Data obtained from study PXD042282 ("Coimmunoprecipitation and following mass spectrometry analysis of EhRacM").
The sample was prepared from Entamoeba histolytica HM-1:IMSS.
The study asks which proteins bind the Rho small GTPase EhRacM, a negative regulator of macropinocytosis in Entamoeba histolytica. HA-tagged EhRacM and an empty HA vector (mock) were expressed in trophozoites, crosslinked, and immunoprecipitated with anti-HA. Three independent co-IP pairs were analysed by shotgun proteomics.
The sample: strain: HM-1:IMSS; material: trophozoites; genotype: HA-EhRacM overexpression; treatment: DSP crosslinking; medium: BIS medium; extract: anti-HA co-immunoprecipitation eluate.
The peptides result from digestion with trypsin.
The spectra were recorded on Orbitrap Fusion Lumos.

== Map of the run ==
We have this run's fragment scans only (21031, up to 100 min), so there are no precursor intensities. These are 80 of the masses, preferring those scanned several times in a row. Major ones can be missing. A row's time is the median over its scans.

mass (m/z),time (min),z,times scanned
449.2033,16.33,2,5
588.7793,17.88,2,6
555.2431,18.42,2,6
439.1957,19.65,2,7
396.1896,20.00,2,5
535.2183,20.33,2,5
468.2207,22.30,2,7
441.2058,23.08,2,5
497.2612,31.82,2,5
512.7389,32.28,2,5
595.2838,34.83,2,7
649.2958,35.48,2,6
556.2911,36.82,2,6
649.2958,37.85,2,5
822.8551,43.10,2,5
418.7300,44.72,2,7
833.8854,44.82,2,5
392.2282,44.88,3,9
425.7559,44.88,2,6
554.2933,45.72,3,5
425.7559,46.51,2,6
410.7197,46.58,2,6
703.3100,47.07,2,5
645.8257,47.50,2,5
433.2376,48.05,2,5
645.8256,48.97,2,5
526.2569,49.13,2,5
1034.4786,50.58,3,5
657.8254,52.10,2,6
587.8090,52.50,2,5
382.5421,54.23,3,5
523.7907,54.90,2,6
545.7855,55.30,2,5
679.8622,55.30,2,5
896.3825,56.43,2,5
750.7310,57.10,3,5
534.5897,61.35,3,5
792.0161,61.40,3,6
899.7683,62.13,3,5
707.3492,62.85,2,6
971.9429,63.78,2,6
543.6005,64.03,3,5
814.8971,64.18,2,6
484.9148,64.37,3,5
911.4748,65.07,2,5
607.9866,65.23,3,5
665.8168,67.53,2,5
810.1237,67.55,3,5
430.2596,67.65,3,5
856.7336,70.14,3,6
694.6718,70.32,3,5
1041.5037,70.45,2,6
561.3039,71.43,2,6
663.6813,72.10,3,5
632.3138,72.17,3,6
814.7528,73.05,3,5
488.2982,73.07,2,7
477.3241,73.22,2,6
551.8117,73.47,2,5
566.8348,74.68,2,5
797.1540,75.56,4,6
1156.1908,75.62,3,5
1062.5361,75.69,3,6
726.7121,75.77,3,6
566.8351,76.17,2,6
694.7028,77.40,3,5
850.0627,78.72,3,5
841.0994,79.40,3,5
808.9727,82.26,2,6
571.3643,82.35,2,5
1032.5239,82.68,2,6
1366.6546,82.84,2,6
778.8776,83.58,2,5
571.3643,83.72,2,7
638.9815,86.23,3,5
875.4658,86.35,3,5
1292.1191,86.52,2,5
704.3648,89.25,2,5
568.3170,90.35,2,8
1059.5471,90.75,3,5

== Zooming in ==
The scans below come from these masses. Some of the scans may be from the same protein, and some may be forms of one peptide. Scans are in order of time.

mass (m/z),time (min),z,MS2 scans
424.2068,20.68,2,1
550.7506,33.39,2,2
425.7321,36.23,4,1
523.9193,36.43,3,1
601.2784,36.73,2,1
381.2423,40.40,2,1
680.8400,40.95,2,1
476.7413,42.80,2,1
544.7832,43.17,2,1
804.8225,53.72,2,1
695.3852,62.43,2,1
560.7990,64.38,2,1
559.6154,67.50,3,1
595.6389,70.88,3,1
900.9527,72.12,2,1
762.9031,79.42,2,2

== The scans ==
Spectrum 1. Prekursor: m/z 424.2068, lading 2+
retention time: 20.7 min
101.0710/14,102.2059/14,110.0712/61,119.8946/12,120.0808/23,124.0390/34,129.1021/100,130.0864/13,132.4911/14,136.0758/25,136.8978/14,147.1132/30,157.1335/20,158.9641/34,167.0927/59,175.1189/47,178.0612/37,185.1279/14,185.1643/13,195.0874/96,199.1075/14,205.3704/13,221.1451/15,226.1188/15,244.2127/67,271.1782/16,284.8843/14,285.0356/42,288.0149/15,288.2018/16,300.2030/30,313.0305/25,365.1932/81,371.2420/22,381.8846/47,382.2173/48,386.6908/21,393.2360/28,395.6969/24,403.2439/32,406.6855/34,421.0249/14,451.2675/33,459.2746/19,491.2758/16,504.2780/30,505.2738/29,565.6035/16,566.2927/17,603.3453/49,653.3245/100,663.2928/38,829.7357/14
Likeliest peptide: GHSDYIR [99%]
From: Beta'-coat protein (EHI_118050, C4LYY9)
Marked peaks:
  175.1189 y1+
  288.2018 y2+
  451.2675 y3+
  566.2927 y4+
  653.3245 y5+
  395.6969 y6++
  195.0874 b2+
  271.1782 y2-NH3+
  386.6908 y6-H2O++
  167.0927 a2+
  110.0712 imm H
  136.0758 imm Y

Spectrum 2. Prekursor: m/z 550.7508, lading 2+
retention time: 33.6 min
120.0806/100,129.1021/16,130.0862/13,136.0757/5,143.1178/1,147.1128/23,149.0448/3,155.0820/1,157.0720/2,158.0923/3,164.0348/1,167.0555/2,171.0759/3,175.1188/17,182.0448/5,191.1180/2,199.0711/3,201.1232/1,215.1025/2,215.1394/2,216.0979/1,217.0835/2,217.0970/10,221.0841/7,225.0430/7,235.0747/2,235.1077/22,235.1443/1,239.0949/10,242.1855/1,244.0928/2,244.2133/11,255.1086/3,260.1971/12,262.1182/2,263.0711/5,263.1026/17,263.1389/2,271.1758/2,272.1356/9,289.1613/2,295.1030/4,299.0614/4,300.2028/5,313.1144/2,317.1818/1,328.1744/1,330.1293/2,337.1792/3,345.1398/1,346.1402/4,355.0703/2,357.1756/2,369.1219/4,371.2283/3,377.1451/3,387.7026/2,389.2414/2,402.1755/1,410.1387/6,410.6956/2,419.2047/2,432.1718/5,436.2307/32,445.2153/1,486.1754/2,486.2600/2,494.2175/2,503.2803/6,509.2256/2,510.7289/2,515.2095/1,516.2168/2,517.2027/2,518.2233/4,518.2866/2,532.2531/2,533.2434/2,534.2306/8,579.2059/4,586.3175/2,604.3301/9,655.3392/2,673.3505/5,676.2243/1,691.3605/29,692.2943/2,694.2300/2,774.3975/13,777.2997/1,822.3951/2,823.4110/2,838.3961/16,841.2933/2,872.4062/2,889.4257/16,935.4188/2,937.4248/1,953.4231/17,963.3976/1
Likeliest peptide: FDM(+15.99)STNEIK [99%]
From: Beta'-coat protein (EHI_118050, C4LYY9)
Marked peaks:
  147.1128 y1+
  260.1971 y2+
  389.2414 y3+
  503.2803 y4+
  604.3301 y5+
  691.3605 y6+
  838.3961 y7+
  953.4231 y8+
  263.1026 b2+
  410.1387 b3+
  129.1021 y1-H2O+
  130.0862 y1-NH3+
  242.1855 y2-H2O+
  371.2283 y3-H2O+
  486.2600 y4-NH3+
  586.3175 y5-H2O+
  673.3505 y6-H2O+
  337.1792 y6-H2O++
  774.3975 y7-CH4SO+
  410.6956 y7-H2O++
  889.4257 y8-CH4SO+
  935.4188 y8-H2O+
  346.1402 b3-CH4SO+
  777.2997 b7-CH4SO+
  235.1077 a2+
  216.0979 internal TN
  235.0747 internal M(+15.99)S
  244.0928 internal NE
  263.0711 internal DM(+15.99)
  345.1398 internal TNE
  357.1756 internal NEI
  432.1718 internal STNE
  120.0806 imm F

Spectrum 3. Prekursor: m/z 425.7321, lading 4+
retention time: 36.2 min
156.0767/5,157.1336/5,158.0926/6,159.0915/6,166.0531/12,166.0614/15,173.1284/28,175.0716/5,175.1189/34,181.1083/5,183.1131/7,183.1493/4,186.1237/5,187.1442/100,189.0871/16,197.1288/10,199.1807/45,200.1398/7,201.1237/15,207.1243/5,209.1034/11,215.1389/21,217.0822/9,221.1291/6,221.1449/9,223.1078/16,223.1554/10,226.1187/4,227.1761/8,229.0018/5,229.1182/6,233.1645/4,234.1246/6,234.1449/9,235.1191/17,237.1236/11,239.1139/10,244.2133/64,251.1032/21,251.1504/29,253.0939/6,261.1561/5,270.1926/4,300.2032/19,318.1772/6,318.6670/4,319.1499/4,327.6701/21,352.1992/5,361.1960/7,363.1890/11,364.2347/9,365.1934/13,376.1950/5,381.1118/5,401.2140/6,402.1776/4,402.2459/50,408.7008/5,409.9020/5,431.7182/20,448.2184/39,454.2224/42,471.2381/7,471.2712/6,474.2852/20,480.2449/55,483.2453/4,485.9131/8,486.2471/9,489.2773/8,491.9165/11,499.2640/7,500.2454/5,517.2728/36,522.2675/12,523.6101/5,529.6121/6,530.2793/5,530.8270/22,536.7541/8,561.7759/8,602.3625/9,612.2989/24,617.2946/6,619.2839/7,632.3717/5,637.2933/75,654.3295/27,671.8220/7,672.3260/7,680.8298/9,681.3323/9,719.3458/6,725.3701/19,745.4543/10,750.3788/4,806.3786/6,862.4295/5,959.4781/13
Likeliest peptide: ILLHTYPHAHN(+0.98)GAVR [99%]
From: Beta'-coat protein (EHI_118050, C4LYY9)
Marked peaks:
  175.1189 y1+
  402.2459 y4+
  517.2728 y5+
  654.3295 y6+
  327.6701 y6++
  725.3701 y7+
  363.1890 y7++
  862.4295 y8+
  431.7182 y8++
  959.4781 y9+
  480.2449 y9++
  561.7759 y10++
  612.2989 y11++
  680.8298 y12++
  454.2224 y12+++
  491.9165 y13+++
  529.6121 y14+++
  227.1761 b2+
  158.0926 y1-NH3+
  500.2454 y5-NH3+
  671.8220 y12-H2O++
  199.1807 a2+
  352.1992 internal LHT
  364.2347 internal LLH
  402.1776 internal HTY
  672.3260 y12-H2O++ isotope
  681.3323 y12++ isotope

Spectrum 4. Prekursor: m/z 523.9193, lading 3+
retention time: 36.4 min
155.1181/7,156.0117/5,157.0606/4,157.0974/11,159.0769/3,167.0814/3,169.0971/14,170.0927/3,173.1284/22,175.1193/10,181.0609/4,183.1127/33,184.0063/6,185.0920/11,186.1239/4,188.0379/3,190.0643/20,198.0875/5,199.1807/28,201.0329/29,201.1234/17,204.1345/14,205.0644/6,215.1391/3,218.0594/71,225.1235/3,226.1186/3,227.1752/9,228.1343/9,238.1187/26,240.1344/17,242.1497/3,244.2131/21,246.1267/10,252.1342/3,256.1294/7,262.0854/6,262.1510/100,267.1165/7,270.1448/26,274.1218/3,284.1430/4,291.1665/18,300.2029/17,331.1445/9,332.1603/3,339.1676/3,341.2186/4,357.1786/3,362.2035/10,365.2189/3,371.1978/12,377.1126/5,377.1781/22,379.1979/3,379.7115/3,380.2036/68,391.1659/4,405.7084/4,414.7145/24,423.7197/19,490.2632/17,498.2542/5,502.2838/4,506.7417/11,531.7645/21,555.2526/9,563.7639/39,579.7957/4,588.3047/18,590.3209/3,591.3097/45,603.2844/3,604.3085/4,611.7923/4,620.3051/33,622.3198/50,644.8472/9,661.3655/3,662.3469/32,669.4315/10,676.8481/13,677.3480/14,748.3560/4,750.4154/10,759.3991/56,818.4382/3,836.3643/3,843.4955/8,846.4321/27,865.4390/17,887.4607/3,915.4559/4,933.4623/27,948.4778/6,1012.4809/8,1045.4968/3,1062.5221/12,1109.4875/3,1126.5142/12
Likeliest peptide: GC(+57.02)IINM(+15.99)DKPYASGK [99%]
From: Uncharacterized protein (EHI_097870, C4M487)
Marked peaks:
  204.1345 y2+
  291.1665 y3+
  362.2035 y4+
  622.3198 y6+
  750.4154 y7+
  865.4390 y8+
  1012.4809 y9+
  506.7417 y9++
  1126.5142 y10+
  563.7639 y10++
  620.3051 y11++
  676.8481 y12++
  218.0594 b2+
  331.1445 b3+
  186.1239 y2-H2O+
  604.3085 y6-H2O+
  948.4778 y9-CH4SO+
  1062.5221 y10-CH4SO+
  1109.4875 y10-NH3+
  531.7645 y10-CH4SO++
  555.2526 y10-NH3++
  588.3047 y11-CH4SO++
  611.7923 y11-NH3++
  644.8472 y12-CH4SO++
  748.3560 y13-NH3++
  190.0643 a2+
  332.1603 internal PYA
  341.2186 internal IIN
  377.1126 internal NM(+15.99)D
  391.1659 internal M(+15.99)DK
  677.3480 y12++ isotope

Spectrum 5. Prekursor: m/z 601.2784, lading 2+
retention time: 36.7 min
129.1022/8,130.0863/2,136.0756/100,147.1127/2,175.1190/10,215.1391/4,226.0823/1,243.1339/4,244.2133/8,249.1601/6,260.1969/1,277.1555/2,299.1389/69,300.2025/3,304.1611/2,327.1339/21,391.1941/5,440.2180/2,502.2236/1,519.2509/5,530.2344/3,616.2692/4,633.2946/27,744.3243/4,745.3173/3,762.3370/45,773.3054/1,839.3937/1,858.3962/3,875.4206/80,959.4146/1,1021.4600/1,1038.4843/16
Likeliest peptide: YYLENQSER [99%]
From: Beta'-coat protein (EHI_118050, C4LYY9)
Marked peaks:
  175.1190 y1+
  304.1611 y2+
  391.1941 y3+
  519.2509 y4+
  633.2946 y5+
  762.3370 y6+
  875.4206 y7+
  1038.4843 y8+
  327.1339 b2+
  440.2180 b3+
  502.2236 y4-NH3+
  616.2692 y5-NH3+
  744.3243 y6-H2O+
  745.3173 y6-NH3+
  858.3962 y7-NH3+
  1021.4600 y8-NH3+
  299.1389 a2+
  215.1391 internal LE-CO
  243.1339 internal LE
  249.1601 internal YL-CO
  277.1555 internal YL
  136.0756 imm Y

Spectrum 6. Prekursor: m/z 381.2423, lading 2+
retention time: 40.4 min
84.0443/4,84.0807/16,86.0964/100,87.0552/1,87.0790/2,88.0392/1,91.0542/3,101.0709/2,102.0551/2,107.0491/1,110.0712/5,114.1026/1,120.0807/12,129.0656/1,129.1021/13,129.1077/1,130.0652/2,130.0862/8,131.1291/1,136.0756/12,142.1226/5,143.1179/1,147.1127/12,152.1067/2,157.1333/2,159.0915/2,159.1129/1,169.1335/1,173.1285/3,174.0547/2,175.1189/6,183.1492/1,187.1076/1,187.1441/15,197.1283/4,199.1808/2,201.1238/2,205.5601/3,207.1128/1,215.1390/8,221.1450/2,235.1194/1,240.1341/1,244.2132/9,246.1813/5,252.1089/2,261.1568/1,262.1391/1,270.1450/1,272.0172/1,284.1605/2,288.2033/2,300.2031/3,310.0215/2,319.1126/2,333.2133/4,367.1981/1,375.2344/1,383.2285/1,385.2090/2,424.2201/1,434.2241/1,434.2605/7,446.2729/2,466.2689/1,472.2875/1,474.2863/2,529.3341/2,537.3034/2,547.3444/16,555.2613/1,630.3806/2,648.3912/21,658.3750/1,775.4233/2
Likeliest peptide: ITLTSVK [98%]
From: Uncharacterized protein (EHI_097870, C4M487)
Marked peaks:
  147.1127 y1+
  246.1813 y2+
  333.2133 y3+
  434.2605 y4+
  547.3444 y5+
  648.3912 y6+
  215.1390 b2+
  129.1021 y1-H2O+
  130.0862 y1-NH3+
  529.3341 y5-H2O+
  630.3806 y6-H2O+
  197.1283 b2-H2O+
  187.1441 a2+
  159.1129 internal SV-CO
  187.1076 internal SV
  84.0807 imm K-NH3
  86.0964 imm L/I

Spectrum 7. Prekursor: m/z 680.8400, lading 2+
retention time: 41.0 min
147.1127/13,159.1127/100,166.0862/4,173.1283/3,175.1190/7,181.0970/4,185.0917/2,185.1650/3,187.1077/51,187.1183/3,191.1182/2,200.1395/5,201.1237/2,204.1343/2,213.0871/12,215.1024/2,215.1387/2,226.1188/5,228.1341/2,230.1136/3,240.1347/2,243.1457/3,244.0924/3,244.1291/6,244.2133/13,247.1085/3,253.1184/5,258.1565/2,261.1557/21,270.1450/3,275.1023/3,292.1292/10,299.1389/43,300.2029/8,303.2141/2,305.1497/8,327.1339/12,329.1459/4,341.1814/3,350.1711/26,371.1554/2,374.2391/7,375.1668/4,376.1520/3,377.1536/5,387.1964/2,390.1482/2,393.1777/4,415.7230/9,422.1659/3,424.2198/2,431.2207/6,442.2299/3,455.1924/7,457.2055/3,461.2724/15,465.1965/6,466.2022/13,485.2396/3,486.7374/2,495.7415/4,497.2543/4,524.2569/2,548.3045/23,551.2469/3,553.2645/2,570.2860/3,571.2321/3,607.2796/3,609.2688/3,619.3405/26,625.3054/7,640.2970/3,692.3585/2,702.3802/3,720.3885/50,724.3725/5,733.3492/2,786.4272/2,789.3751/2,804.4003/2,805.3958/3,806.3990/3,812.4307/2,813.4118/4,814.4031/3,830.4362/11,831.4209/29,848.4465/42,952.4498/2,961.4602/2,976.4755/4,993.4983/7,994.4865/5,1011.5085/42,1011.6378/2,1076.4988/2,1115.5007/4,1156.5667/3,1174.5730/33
Likeliest peptide: SVYYQTASSINK [99%]
From: Beta'-coat protein (EHI_118050, C4LYY9)
Marked peaks:
  147.1127 y1+
  261.1557 y2+
  374.2391 y3+
  461.2724 y4+
  548.3045 y5+
  619.3405 y6+
  720.3885 y7+
  848.4465 y8+
  1011.5085 y9+
  1174.5730 y10+
  187.1077 b2+
  350.1711 b3+
  243.1457 y2-H2O+
  244.1291 y2-NH3+
  702.3802 y7-H2O+
  830.4362 y8-H2O+
  831.4209 y8-NH3+
  415.7230 y8-H2O++
  993.4983 y9-H2O+
  994.4865 y9-NH3+
  497.2543 y9-H2O++
  1156.5667 y10-H2O+
  159.1127 a2+
  173.1283 internal SI-CO
  200.1395 internal IN-CO
  201.1237 internal SI
  228.1341 internal IN
  230.1136 internal QT
  292.1292 internal YQ
  299.1389 internal YY-CO
  327.1339 internal YY
  375.1668 internal YQT-H2O
  393.1777 internal YQT
  455.1924 internal YYQ

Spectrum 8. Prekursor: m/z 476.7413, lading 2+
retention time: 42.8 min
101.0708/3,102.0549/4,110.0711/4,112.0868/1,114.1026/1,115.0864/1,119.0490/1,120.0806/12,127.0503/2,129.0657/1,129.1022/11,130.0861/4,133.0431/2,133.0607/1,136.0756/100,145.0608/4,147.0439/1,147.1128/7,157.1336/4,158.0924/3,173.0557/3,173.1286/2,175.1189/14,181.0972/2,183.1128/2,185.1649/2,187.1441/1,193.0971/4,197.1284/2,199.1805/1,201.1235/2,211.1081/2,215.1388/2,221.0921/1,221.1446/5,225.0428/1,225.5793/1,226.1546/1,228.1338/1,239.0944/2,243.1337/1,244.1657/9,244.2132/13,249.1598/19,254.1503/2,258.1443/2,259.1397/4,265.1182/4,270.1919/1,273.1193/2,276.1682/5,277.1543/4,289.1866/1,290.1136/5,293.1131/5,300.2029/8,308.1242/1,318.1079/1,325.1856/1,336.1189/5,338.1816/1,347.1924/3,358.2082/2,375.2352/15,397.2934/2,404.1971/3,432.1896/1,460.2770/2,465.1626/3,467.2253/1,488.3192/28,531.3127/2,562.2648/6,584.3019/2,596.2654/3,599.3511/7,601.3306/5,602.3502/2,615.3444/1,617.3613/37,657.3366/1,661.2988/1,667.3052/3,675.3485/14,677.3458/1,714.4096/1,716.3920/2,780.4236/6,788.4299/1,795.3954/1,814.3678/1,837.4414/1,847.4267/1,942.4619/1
Likeliest peptide: DGYEIVTR [99%]
From: Beta'-coat protein (EHI_118050, C4LYY9)
Marked peaks:
  175.1189 y1+
  276.1682 y2+
  375.2352 y3+
  488.3192 y4+
  617.3613 y5+
  780.4236 y6+
  837.4414 y7+
  173.0557 b2+
  336.1189 b3+
  465.1626 b4+
  158.0924 y1-NH3+
  259.1397 y2-NH3+
  358.2082 y3-NH3+
  599.3511 y5-H2O+
  318.1079 b3-H2O+
  145.0608 a2+
  308.1242 a3+
  173.1286 internal VT-CO
  183.1128 internal VT-H2O
  193.0971 internal GY-CO
  201.1235 internal VT
  215.1388 internal EI-CO
  221.0921 internal GY
  243.1337 internal EI
  265.1182 internal YE-CO
  293.1131 internal YE
  102.0549 imm E
  112.0868 imm R-NH3
  136.0756 imm Y
Likely interfering peptide: YILSAC(+57.02)PK, charge 2, m/z 476.25; its peaks: y1+ 147.1128, y2+ 244.1657, b2+ 277.1543, y3+ 404.1971, y5+ 562.2648, y6+ 675.3485, y7+ 788.4299

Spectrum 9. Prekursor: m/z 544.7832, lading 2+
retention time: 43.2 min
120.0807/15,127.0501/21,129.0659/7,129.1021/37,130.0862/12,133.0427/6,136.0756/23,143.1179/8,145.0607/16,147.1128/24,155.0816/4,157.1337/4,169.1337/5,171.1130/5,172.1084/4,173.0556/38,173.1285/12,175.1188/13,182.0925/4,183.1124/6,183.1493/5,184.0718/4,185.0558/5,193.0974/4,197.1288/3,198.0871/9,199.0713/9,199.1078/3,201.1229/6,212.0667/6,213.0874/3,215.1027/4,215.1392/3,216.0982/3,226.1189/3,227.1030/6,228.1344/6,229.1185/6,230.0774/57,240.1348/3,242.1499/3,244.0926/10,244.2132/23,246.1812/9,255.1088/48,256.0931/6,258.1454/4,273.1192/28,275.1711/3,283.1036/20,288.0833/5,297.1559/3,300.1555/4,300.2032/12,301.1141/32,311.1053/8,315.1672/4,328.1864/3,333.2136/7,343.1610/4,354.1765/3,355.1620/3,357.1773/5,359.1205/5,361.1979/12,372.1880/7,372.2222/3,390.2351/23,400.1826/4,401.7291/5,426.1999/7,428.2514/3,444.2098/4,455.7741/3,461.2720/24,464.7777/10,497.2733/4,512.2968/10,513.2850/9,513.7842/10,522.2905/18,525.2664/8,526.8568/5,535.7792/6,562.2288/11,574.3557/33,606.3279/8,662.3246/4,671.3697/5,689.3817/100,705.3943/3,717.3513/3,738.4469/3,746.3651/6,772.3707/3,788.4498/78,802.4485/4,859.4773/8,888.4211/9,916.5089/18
Likeliest peptide: GDGAVDLAGSVK [99%]
From: Beta'-coat protein (EHI_118050, C4LYY9)
Marked peaks:
  147.1128 y1+
  246.1812 y2+
  333.2136 y3+
  390.2351 y4+
  461.2720 y5+
  574.3557 y6+
  689.3817 y7+
  788.4498 y8+
  916.5089 y10+
  173.0556 b2+
  230.0774 b3+
  301.1141 b4+
  400.1826 b5+
  129.1021 y1-H2O+
  130.0862 y1-NH3+
  372.2222 y4-H2O+
  671.3697 y7-H2O+
  212.0667 b3-H2O+
  283.1036 b4-H2O+
  145.0607 a2+
  273.1192 a4+
  372.1880 a5+
  535.7792 parent-H2O++
  129.0659 internal GA
  143.1179 internal AV-CO
  171.1130 internal AV
  198.0871 internal AGS-H2O
  201.1229 internal DL-CO
  215.1027 internal VD
  216.0982 internal AGS
  228.1344 internal GAV
  229.1185 internal DL
  242.1499 internal LAG
  244.0926 internal DGA
  300.1555 internal DLA
  315.1672 internal AGSV
  328.1864 internal VDL
  343.1610 internal DGAV
  357.1773 internal DLAG

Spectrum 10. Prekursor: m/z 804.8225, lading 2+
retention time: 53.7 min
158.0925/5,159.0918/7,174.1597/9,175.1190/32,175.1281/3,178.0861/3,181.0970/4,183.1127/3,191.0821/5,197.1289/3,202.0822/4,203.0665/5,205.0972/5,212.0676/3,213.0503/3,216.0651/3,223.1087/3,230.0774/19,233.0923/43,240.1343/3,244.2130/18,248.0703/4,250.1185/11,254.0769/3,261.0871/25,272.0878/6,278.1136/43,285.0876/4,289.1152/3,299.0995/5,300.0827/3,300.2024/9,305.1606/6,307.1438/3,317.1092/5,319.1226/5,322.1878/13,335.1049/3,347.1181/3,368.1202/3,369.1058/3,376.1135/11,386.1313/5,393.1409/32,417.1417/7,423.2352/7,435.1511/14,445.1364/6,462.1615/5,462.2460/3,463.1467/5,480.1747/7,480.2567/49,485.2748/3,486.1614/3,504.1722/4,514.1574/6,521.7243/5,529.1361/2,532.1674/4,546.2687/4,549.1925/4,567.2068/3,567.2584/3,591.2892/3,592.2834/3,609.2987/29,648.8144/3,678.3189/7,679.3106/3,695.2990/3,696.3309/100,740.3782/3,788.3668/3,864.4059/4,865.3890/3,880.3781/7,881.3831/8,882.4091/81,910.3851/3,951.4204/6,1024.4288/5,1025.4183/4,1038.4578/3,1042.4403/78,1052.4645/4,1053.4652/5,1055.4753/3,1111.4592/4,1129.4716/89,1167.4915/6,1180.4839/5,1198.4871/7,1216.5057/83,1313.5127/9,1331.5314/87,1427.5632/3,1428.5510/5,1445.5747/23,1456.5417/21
Likeliest peptide: YNDSSC(+57.02)WSEGTFR [99%]
From: Beta'-coat protein (EHI_118050, C4LYY9)
Marked peaks:
  175.1190 y1+
  322.1878 y2+
  423.2352 y3+
  480.2567 y4+
  609.2987 y5+
  696.3309 y6+
  882.4091 y7+
  1042.4403 y8+
  521.7243 y8++
  1129.4716 y9+
  1216.5057 y10+
  1331.5314 y11+
  1445.5747 y12+
  278.1136 b2+
  393.1409 b3+
  480.1747 b4+
  567.2068 b5+
  158.0925 y1-NH3+
  305.1606 y2-NH3+
  462.2460 y4-H2O+
  591.2892 y5-H2O+
  678.3189 y6-H2O+
  679.3106 y6-NH3+
  864.4059 y7-H2O+
  865.3890 y7-NH3+
  1024.4288 y8-H2O+
  1025.4183 y8-NH3+
  1111.4592 y9-H2O+
  1198.4871 y10-H2O+
  1313.5127 y11-H2O+
  1427.5632 y12-H2O+
  1428.5510 y12-NH3+
  261.0871 b2-NH3+
  376.1135 b3-NH3+
  462.1615 b4-H2O+
  463.1467 b4-NH3+
  549.1925 b5-H2O+
  250.1185 a2+
  202.0822 internal ND-CO
  203.0665 internal DS
  230.0774 internal ND
  248.0703 internal SC(+57.02)
  299.0995 internal NDS-H2O
  317.1092 internal NDS
  319.1226 internal C(+57.02)W-CO
  335.1049 internal SSC(+57.02)
  347.1181 internal C(+57.02)W
  159.0918 imm W

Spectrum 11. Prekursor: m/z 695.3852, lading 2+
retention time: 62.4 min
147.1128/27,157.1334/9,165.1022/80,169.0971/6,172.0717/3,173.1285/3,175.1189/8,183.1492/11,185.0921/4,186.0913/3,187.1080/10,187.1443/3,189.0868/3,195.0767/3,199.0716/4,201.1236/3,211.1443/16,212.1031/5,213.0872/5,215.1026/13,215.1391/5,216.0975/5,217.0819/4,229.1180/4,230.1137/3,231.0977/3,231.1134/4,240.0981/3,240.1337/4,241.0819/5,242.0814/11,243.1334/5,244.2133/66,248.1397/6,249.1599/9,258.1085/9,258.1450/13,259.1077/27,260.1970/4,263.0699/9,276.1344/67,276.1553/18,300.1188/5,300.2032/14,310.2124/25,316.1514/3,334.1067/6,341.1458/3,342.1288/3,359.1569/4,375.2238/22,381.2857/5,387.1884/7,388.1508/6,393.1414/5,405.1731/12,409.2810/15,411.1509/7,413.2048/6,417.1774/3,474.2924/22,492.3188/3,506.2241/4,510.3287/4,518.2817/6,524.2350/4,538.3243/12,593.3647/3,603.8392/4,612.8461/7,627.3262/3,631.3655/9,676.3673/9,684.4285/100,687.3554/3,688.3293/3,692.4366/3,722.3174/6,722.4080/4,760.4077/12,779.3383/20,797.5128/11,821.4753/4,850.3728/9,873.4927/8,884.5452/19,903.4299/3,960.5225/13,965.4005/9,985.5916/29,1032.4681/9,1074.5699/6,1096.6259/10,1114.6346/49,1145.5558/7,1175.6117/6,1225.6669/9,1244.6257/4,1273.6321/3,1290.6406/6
Likeliest peptide: FQETSIPIVVEK [99%]
From: Uncharacterized protein (EHI_097870, C4M487)
Marked peaks:
  147.1128 y1+
  276.1553 y2+
  375.2238 y3+
  474.2924 y4+
  684.4285 y6+
  797.5128 y7+
  884.5452 y8+
  985.5916 y9+
  276.1344 b2+
  405.1731 b3+
  506.2241 b4+
  258.1450 y2-H2O+
  1096.6259 y10-H2O+
  612.8461 y11-H2O++
  259.1077 b2-NH3+
  388.1508 b3-NH3+
  688.3293 b6-H2O+
  248.1397 a2+
  173.1285 internal SI-CO
  183.1492 internal IP-CO
  189.0868 internal TS
  201.1236 internal SI
  211.1443 internal IP
  213.0872 internal ET-H2O
  229.1180 internal VE
  230.1137 internal QE-CO
  231.0977 internal ET
  240.0981 internal QE-H2O
  258.1085 internal QE
  310.2124 internal PIV
  341.1458 internal QET-H2O
  359.1569 internal QET
  409.2810 internal PIVV
  538.3243 internal PIVVE
Likely interfering peptide: VDTNSLELLEEK, charge 2, m/z 695.36; its peaks: b2+ 215.1026, b3+ 316.1514, y4+ 518.2817, y5+ 631.3655, y6+ 760.4077, y7+ 873.4927, y8+ 960.5225, y9+ 1074.5699, y10+ 1175.6117, y11+ 1290.6406

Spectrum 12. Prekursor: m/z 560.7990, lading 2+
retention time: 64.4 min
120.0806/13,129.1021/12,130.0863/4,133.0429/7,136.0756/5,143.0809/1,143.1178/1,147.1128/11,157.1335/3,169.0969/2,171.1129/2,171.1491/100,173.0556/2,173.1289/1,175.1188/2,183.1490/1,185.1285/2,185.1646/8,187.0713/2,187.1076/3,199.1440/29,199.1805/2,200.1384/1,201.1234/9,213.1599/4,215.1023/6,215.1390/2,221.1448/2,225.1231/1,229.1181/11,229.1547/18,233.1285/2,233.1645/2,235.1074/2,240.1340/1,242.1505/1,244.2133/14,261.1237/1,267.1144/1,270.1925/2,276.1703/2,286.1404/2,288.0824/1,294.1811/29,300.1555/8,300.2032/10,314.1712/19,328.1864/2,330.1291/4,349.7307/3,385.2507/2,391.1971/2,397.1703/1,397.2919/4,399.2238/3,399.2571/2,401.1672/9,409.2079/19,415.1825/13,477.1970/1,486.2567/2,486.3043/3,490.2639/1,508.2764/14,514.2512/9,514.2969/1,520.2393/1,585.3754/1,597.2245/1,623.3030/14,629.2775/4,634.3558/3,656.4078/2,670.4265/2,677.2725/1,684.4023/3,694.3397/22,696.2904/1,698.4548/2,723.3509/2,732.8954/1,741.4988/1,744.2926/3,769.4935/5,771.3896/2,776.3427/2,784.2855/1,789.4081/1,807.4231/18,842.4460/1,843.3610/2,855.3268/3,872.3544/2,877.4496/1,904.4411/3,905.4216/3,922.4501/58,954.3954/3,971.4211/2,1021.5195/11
Likeliest peptide: VVDLADVDFK [99%]
From: Beta'-coat protein (EHI_118050, C4LYY9)
Marked peaks:
  147.1128 y1+
  294.1811 y2+
  409.2079 y3+
  508.2764 y4+
  623.3030 y5+
  694.3397 y6+
  807.4231 y7+
  922.4501 y8+
  1021.5195 y9+
  199.1440 b2+
  314.1712 b3+
  129.1021 y1-H2O+
  130.0863 y1-NH3+
  276.1703 y2-H2O+
  391.1971 y3-H2O+
  490.2639 y4-H2O+
  789.4081 y7-H2O+
  904.4411 y8-H2O+
  905.4216 y8-NH3+
  171.1491 a2+
  157.1335 internal LA-CO
  185.1285 internal LA
  187.0713 internal AD
  187.1076 internal VD-CO
  201.1234 internal DL-CO
  215.1023 internal VD
  229.1181 internal DL
  286.1404 internal ADV
  300.1555 internal DLA
  328.1864 internal VDL
  330.1291 internal DVD
  399.2238 internal VDLA
  401.1672 internal ADVD
  415.1825 internal DLAD
  477.1970 internal DVDF
  120.0806 imm F

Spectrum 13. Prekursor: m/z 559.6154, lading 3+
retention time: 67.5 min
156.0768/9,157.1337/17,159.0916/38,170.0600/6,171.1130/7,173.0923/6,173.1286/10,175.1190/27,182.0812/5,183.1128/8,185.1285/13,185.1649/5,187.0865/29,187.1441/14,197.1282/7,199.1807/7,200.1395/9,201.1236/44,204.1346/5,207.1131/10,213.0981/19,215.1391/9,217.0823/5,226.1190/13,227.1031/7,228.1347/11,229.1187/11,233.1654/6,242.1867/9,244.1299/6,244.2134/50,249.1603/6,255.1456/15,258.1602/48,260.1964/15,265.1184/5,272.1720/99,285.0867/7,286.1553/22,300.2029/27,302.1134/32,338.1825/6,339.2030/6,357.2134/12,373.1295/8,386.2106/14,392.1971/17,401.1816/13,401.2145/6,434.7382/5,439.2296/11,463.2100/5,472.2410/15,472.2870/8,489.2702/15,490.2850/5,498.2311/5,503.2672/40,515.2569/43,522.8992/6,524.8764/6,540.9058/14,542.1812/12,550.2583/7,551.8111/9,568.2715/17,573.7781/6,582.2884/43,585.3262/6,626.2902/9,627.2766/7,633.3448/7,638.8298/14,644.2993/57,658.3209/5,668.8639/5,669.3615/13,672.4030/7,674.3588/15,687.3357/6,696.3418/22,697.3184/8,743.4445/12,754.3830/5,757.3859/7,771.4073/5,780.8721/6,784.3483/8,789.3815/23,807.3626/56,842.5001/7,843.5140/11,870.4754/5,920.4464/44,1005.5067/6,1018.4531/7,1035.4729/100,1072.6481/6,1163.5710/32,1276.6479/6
Likeliest peptide: VWDIKDLYENEPR [99%]
From: Beta'-coat protein (EHI_118050, C4LYY9)
Marked peaks:
  175.1190 y1+
  272.1720 y2+
  401.2145 y3+
  515.2569 y4+
  644.2993 y5+
  807.3626 y6+
  920.4464 y7+
  1035.4729 y8+
  1163.5710 y9+
  582.2884 y9++
  1276.6479 y10+
  638.8298 y10++
  696.3418 y11++
  789.3815 y12++
  286.1553 b2+
  401.1816 b3+
  757.3859 b6+
  870.4754 b7+
  255.1456 y2-NH3+
  498.2311 y4-NH3+
  626.2902 y5-H2O+
  627.2766 y5-NH3+
  1018.4531 y8-NH3+
  573.7781 y9-NH3++
  687.3357 y11-H2O++
  780.8721 y12-NH3++
  258.1602 a2+
  201.1236 internal DI-CO
  227.1031 internal EP
  229.1187 internal DI
  242.1867 internal IK
  244.1299 internal KD
  302.1134 internal WD
  357.2134 internal DIK
  472.2410 internal DIKD
  159.0916 imm W

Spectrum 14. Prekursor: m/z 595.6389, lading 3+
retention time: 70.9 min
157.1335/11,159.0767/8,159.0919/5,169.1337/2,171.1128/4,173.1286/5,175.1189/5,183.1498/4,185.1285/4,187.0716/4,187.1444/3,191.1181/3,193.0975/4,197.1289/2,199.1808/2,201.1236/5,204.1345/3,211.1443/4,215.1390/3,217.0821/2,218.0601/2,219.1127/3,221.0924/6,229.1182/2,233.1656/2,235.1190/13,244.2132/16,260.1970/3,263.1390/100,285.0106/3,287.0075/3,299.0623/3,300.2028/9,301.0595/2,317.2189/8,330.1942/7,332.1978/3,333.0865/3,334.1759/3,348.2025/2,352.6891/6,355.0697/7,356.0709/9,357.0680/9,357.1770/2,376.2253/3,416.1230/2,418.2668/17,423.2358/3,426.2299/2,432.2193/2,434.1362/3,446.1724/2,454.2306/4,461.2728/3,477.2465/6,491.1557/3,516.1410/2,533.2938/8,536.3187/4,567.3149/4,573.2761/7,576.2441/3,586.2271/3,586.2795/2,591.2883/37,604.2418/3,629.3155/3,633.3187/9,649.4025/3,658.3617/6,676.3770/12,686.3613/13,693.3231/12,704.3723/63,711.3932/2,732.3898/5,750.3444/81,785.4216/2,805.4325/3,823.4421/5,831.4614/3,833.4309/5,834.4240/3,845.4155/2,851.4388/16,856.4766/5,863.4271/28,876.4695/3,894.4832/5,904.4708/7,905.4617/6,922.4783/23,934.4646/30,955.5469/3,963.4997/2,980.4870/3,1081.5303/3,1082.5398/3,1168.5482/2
Likeliest peptide: HPLENLFAIGC(+57.02)DTGLK [99%]
From: Beta'-coat protein (EHI_118050, C4LYY9)
Marked peaks:
  260.1970 y2+
  317.2189 y3+
  418.2668 y4+
  533.2938 y5+
  693.3231 y6+
  750.3444 y7+
  863.4271 y8+
  432.2193 y8++
  934.4646 y9+
  1081.5303 y10+
  235.1190 b2+
  348.2025 b3+
  477.2465 b4+
  591.2883 b5+
  704.3723 b6+
  352.6891 b6++
  851.4388 b7+
  426.2299 b7++
  922.4783 b8+
  201.1236 y4-NH3++
  845.4155 y8-H2O+
  330.1942 b3-H2O+
  573.2761 b5-H2O+
  686.3613 b6-H2O+
  833.4309 b7-H2O+
  834.4240 b7-NH3+
  904.4708 b8-H2O+
  905.4617 b8-NH3+
  676.3770 a6+
  823.4421 a7+
  894.4832 a8+
  157.1335 internal AI-CO
  159.0767 internal TG
  171.1128 internal IG
  183.1498 internal PL-CO
  185.1285 internal AI
  191.1181 internal FA-CO
  211.1443 internal PL
  217.0821 internal DT
  218.0601 internal GC(+57.02)
  219.1127 internal FA
  332.1978 internal LFA
  333.0865 internal GC(+57.02)D
  357.1770 internal LEN
  434.1362 internal GC(+57.02)DT
  446.1724 internal IGC(+57.02)D
  454.2306 internal PLEN
  567.3149 internal PLENL
  1082.5398 y10+ isotope

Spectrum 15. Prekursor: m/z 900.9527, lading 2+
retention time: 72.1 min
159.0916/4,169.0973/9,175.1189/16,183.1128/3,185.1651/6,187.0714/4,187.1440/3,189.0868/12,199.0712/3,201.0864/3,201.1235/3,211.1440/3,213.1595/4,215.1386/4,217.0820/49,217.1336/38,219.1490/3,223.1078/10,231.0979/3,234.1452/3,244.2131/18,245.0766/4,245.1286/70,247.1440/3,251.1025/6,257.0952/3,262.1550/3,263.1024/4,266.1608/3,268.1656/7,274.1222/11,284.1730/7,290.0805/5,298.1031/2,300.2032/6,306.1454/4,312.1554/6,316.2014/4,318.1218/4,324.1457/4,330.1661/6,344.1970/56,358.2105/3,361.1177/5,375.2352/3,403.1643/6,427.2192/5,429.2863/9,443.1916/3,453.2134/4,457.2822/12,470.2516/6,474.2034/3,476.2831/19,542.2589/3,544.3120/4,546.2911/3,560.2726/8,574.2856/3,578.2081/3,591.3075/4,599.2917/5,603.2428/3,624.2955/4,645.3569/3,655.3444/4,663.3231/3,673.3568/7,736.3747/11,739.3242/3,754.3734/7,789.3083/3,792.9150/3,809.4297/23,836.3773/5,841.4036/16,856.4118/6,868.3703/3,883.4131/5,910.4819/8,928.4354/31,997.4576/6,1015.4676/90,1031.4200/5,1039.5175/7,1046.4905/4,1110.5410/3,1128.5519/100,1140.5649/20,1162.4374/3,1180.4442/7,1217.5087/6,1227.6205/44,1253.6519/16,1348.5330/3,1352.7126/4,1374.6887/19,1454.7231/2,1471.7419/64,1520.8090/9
Likeliest peptide: SEIPFVISSSYDTTVR [99%]
From: Beta'-coat protein (EHI_118050, C4LYY9)
Marked peaks:
  175.1189 y1+
  375.2352 y3+
  476.2831 y4+
  591.3075 y5+
  754.3734 y6+
  841.4036 y7+
  928.4354 y8+
  1015.4676 y9+
  1128.5519 y10+
  1227.6205 y11+
  1374.6887 y12+
  1471.7419 y13+
  736.3747 y13++
  792.9150 y14++
  217.0820 b2+
  330.1661 b3+
  427.2192 b4+
  574.2856 b5+
  673.3568 b6+
  358.2105 y3-NH3+
  997.4576 y9-H2O+
  1110.5410 y10-H2O+
  1454.7231 y13-NH3+
  199.0712 b2-H2O+
  312.1554 b3-H2O+
  655.3444 b6-H2O+
  189.0868 a2+
  546.2911 a5+
  645.3569 a6+
  183.1128 internal IS-H2O
  185.1651 internal VI-CO
  201.1235 internal IS
  211.1440 internal IP
  213.1595 internal VI
  217.1336 internal PF-CO
  219.1490 internal FV-CO
  223.1078 internal SY-CO
  245.1286 internal PF
  247.1440 internal FV
  251.1025 internal SY
  344.1970 internal PFV
  457.2822 internal IPFV
  544.3120 internal PFVIS
Likely interfering peptide: LC(+57.02)EAEGEFDEPAVITETPIEWHK, charge 3, m/z 900.76; its peaks: b2+ 274.1222, y2+ 284.1730, b3+ 403.1643, y3+ 470.2516, b4+ 474.2034, y4+ 599.2917, b5+ 603.2428, b7+ 789.3083, y6+ 809.4297, y7+ 910.4819, y8+ 1039.5175, y9+ 1140.5649, b10+ 1180.4442, y10+ 1253.6519, b12+ 1348.5330, y11+ 1352.7126, y13+ 1520.8090

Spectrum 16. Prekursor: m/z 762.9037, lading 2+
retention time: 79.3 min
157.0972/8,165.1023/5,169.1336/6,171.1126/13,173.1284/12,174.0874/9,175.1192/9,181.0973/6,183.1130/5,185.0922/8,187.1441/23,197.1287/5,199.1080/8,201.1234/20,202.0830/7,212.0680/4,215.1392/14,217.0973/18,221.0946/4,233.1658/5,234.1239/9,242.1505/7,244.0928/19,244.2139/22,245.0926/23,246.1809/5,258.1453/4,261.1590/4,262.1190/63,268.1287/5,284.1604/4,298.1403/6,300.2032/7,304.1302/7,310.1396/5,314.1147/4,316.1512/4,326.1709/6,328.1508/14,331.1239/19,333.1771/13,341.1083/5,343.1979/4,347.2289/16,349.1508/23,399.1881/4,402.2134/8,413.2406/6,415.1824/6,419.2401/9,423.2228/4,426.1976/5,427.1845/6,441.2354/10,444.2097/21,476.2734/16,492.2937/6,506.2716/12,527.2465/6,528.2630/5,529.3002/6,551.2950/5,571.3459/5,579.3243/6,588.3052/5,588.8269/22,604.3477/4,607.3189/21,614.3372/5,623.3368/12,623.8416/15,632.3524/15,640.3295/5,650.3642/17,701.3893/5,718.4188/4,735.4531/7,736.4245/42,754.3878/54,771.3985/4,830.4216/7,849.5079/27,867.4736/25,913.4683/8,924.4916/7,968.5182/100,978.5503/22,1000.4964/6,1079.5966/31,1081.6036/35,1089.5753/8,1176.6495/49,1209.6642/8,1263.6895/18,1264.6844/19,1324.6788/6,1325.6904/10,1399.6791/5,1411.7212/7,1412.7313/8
Likeliest peptide: LSDQITLFTSPFR [99%]
From: Uncharacterized protein (EHI_097870, C4M487)
Marked peaks:
  175.1192 y1+
  419.2401 y3+
  506.2716 y4+
  607.3189 y5+
  754.3878 y6+
  867.4736 y7+
  968.5182 y8+
  1081.6036 y9+
  1209.6642 y10+
  1324.6788 y11+
  1411.7212 y12+
  201.1234 b2+
  316.1512 b3+
  444.2097 b4+
  402.2134 y3-NH3+
  183.1130 b2-H2O+
  298.1403 b3-H2O+
  426.1976 b4-H2O+
  427.1845 b4-NH3+
  640.3295 b6-H2O+
  173.1284 a2+
  331.1239 internal SDQ
  343.1979 internal QIT
  1325.6904 y11+ isotope
  1412.7313 y12+ isotope
Likely interfering peptide: FNSPTEIFLETVK, charge 2, m/z 762.90; its peaks: y2+ 246.1809, b2+ 262.1190, y3+ 347.2289, b3+ 349.1508, y4+ 476.2734, y6+ 736.4245, y7+ 849.5079, y8+ 978.5503, y9+ 1079.5966, y10+ 1176.6495, y11+ 1263.6895

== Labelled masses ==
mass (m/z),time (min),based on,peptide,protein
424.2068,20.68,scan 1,GHSDYIR,Beta'-coat protein (C4LYY9)
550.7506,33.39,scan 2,FDM(+15.99)STNEIK,Beta'-coat protein (C4LYY9)
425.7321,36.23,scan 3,ILLHTYPHAHN(+0.98)GAVR,Beta'-coat protein (C4LYY9)
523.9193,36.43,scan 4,GC(+57.02)IINM(+15.99)DKPYASGK,Uncharacterized protein (C4M487)
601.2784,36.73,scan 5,YYLENQSER,Beta'-coat protein (C4LYY9)
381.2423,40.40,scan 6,ITLTSVK,Uncharacterized protein (C4M487)
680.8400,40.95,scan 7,SVYYQTASSINK,Beta'-coat protein (C4LYY9)
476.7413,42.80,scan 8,DGYEIVTR,Beta'-coat protein (C4LYY9)
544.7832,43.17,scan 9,GDGAVDLAGSVK,Beta'-coat protein (C4LYY9)
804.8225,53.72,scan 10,YNDSSC(+57.02)WSEGTFR,Beta'-coat protein (C4LYY9)
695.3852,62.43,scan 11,FQETSIPIVVEK,Uncharacterized protein (C4M487)
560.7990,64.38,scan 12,VVDLADVDFK,Beta'-coat protein (C4LYY9)
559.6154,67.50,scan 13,VWDIKDLYENEPR,Beta'-coat protein (C4LYY9)
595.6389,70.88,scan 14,HPLENLFAIGC(+57.02)DTGLK,Beta'-coat protein (C4LYY9)
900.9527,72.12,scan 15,SEIPFVISSSYDTTVR,Beta'-coat protein (C4LYY9)
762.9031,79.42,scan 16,LSDQITLFTSPFR,Uncharacterized protein (C4M487)

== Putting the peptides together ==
- Scans 1, 2, 3, 5, 7, 8, 9, 10, 12, 13, 14 and 15: 12 peptides of Beta'-coat protein (EHI_118050, C4LYY9). These scans cover residues 13-21, 52-66, 106-112, 162-202, 238-250, 301-316, 333-353, 501-508 and 579-588 of its 866 residues.
- Scans 4, 6, 11 and 16: 4 peptides of Uncharacterized protein (EHI_097870, C4M487). These scans cover residues 63-74, 84-97, 112-124 and 186-192 of its 222 residues.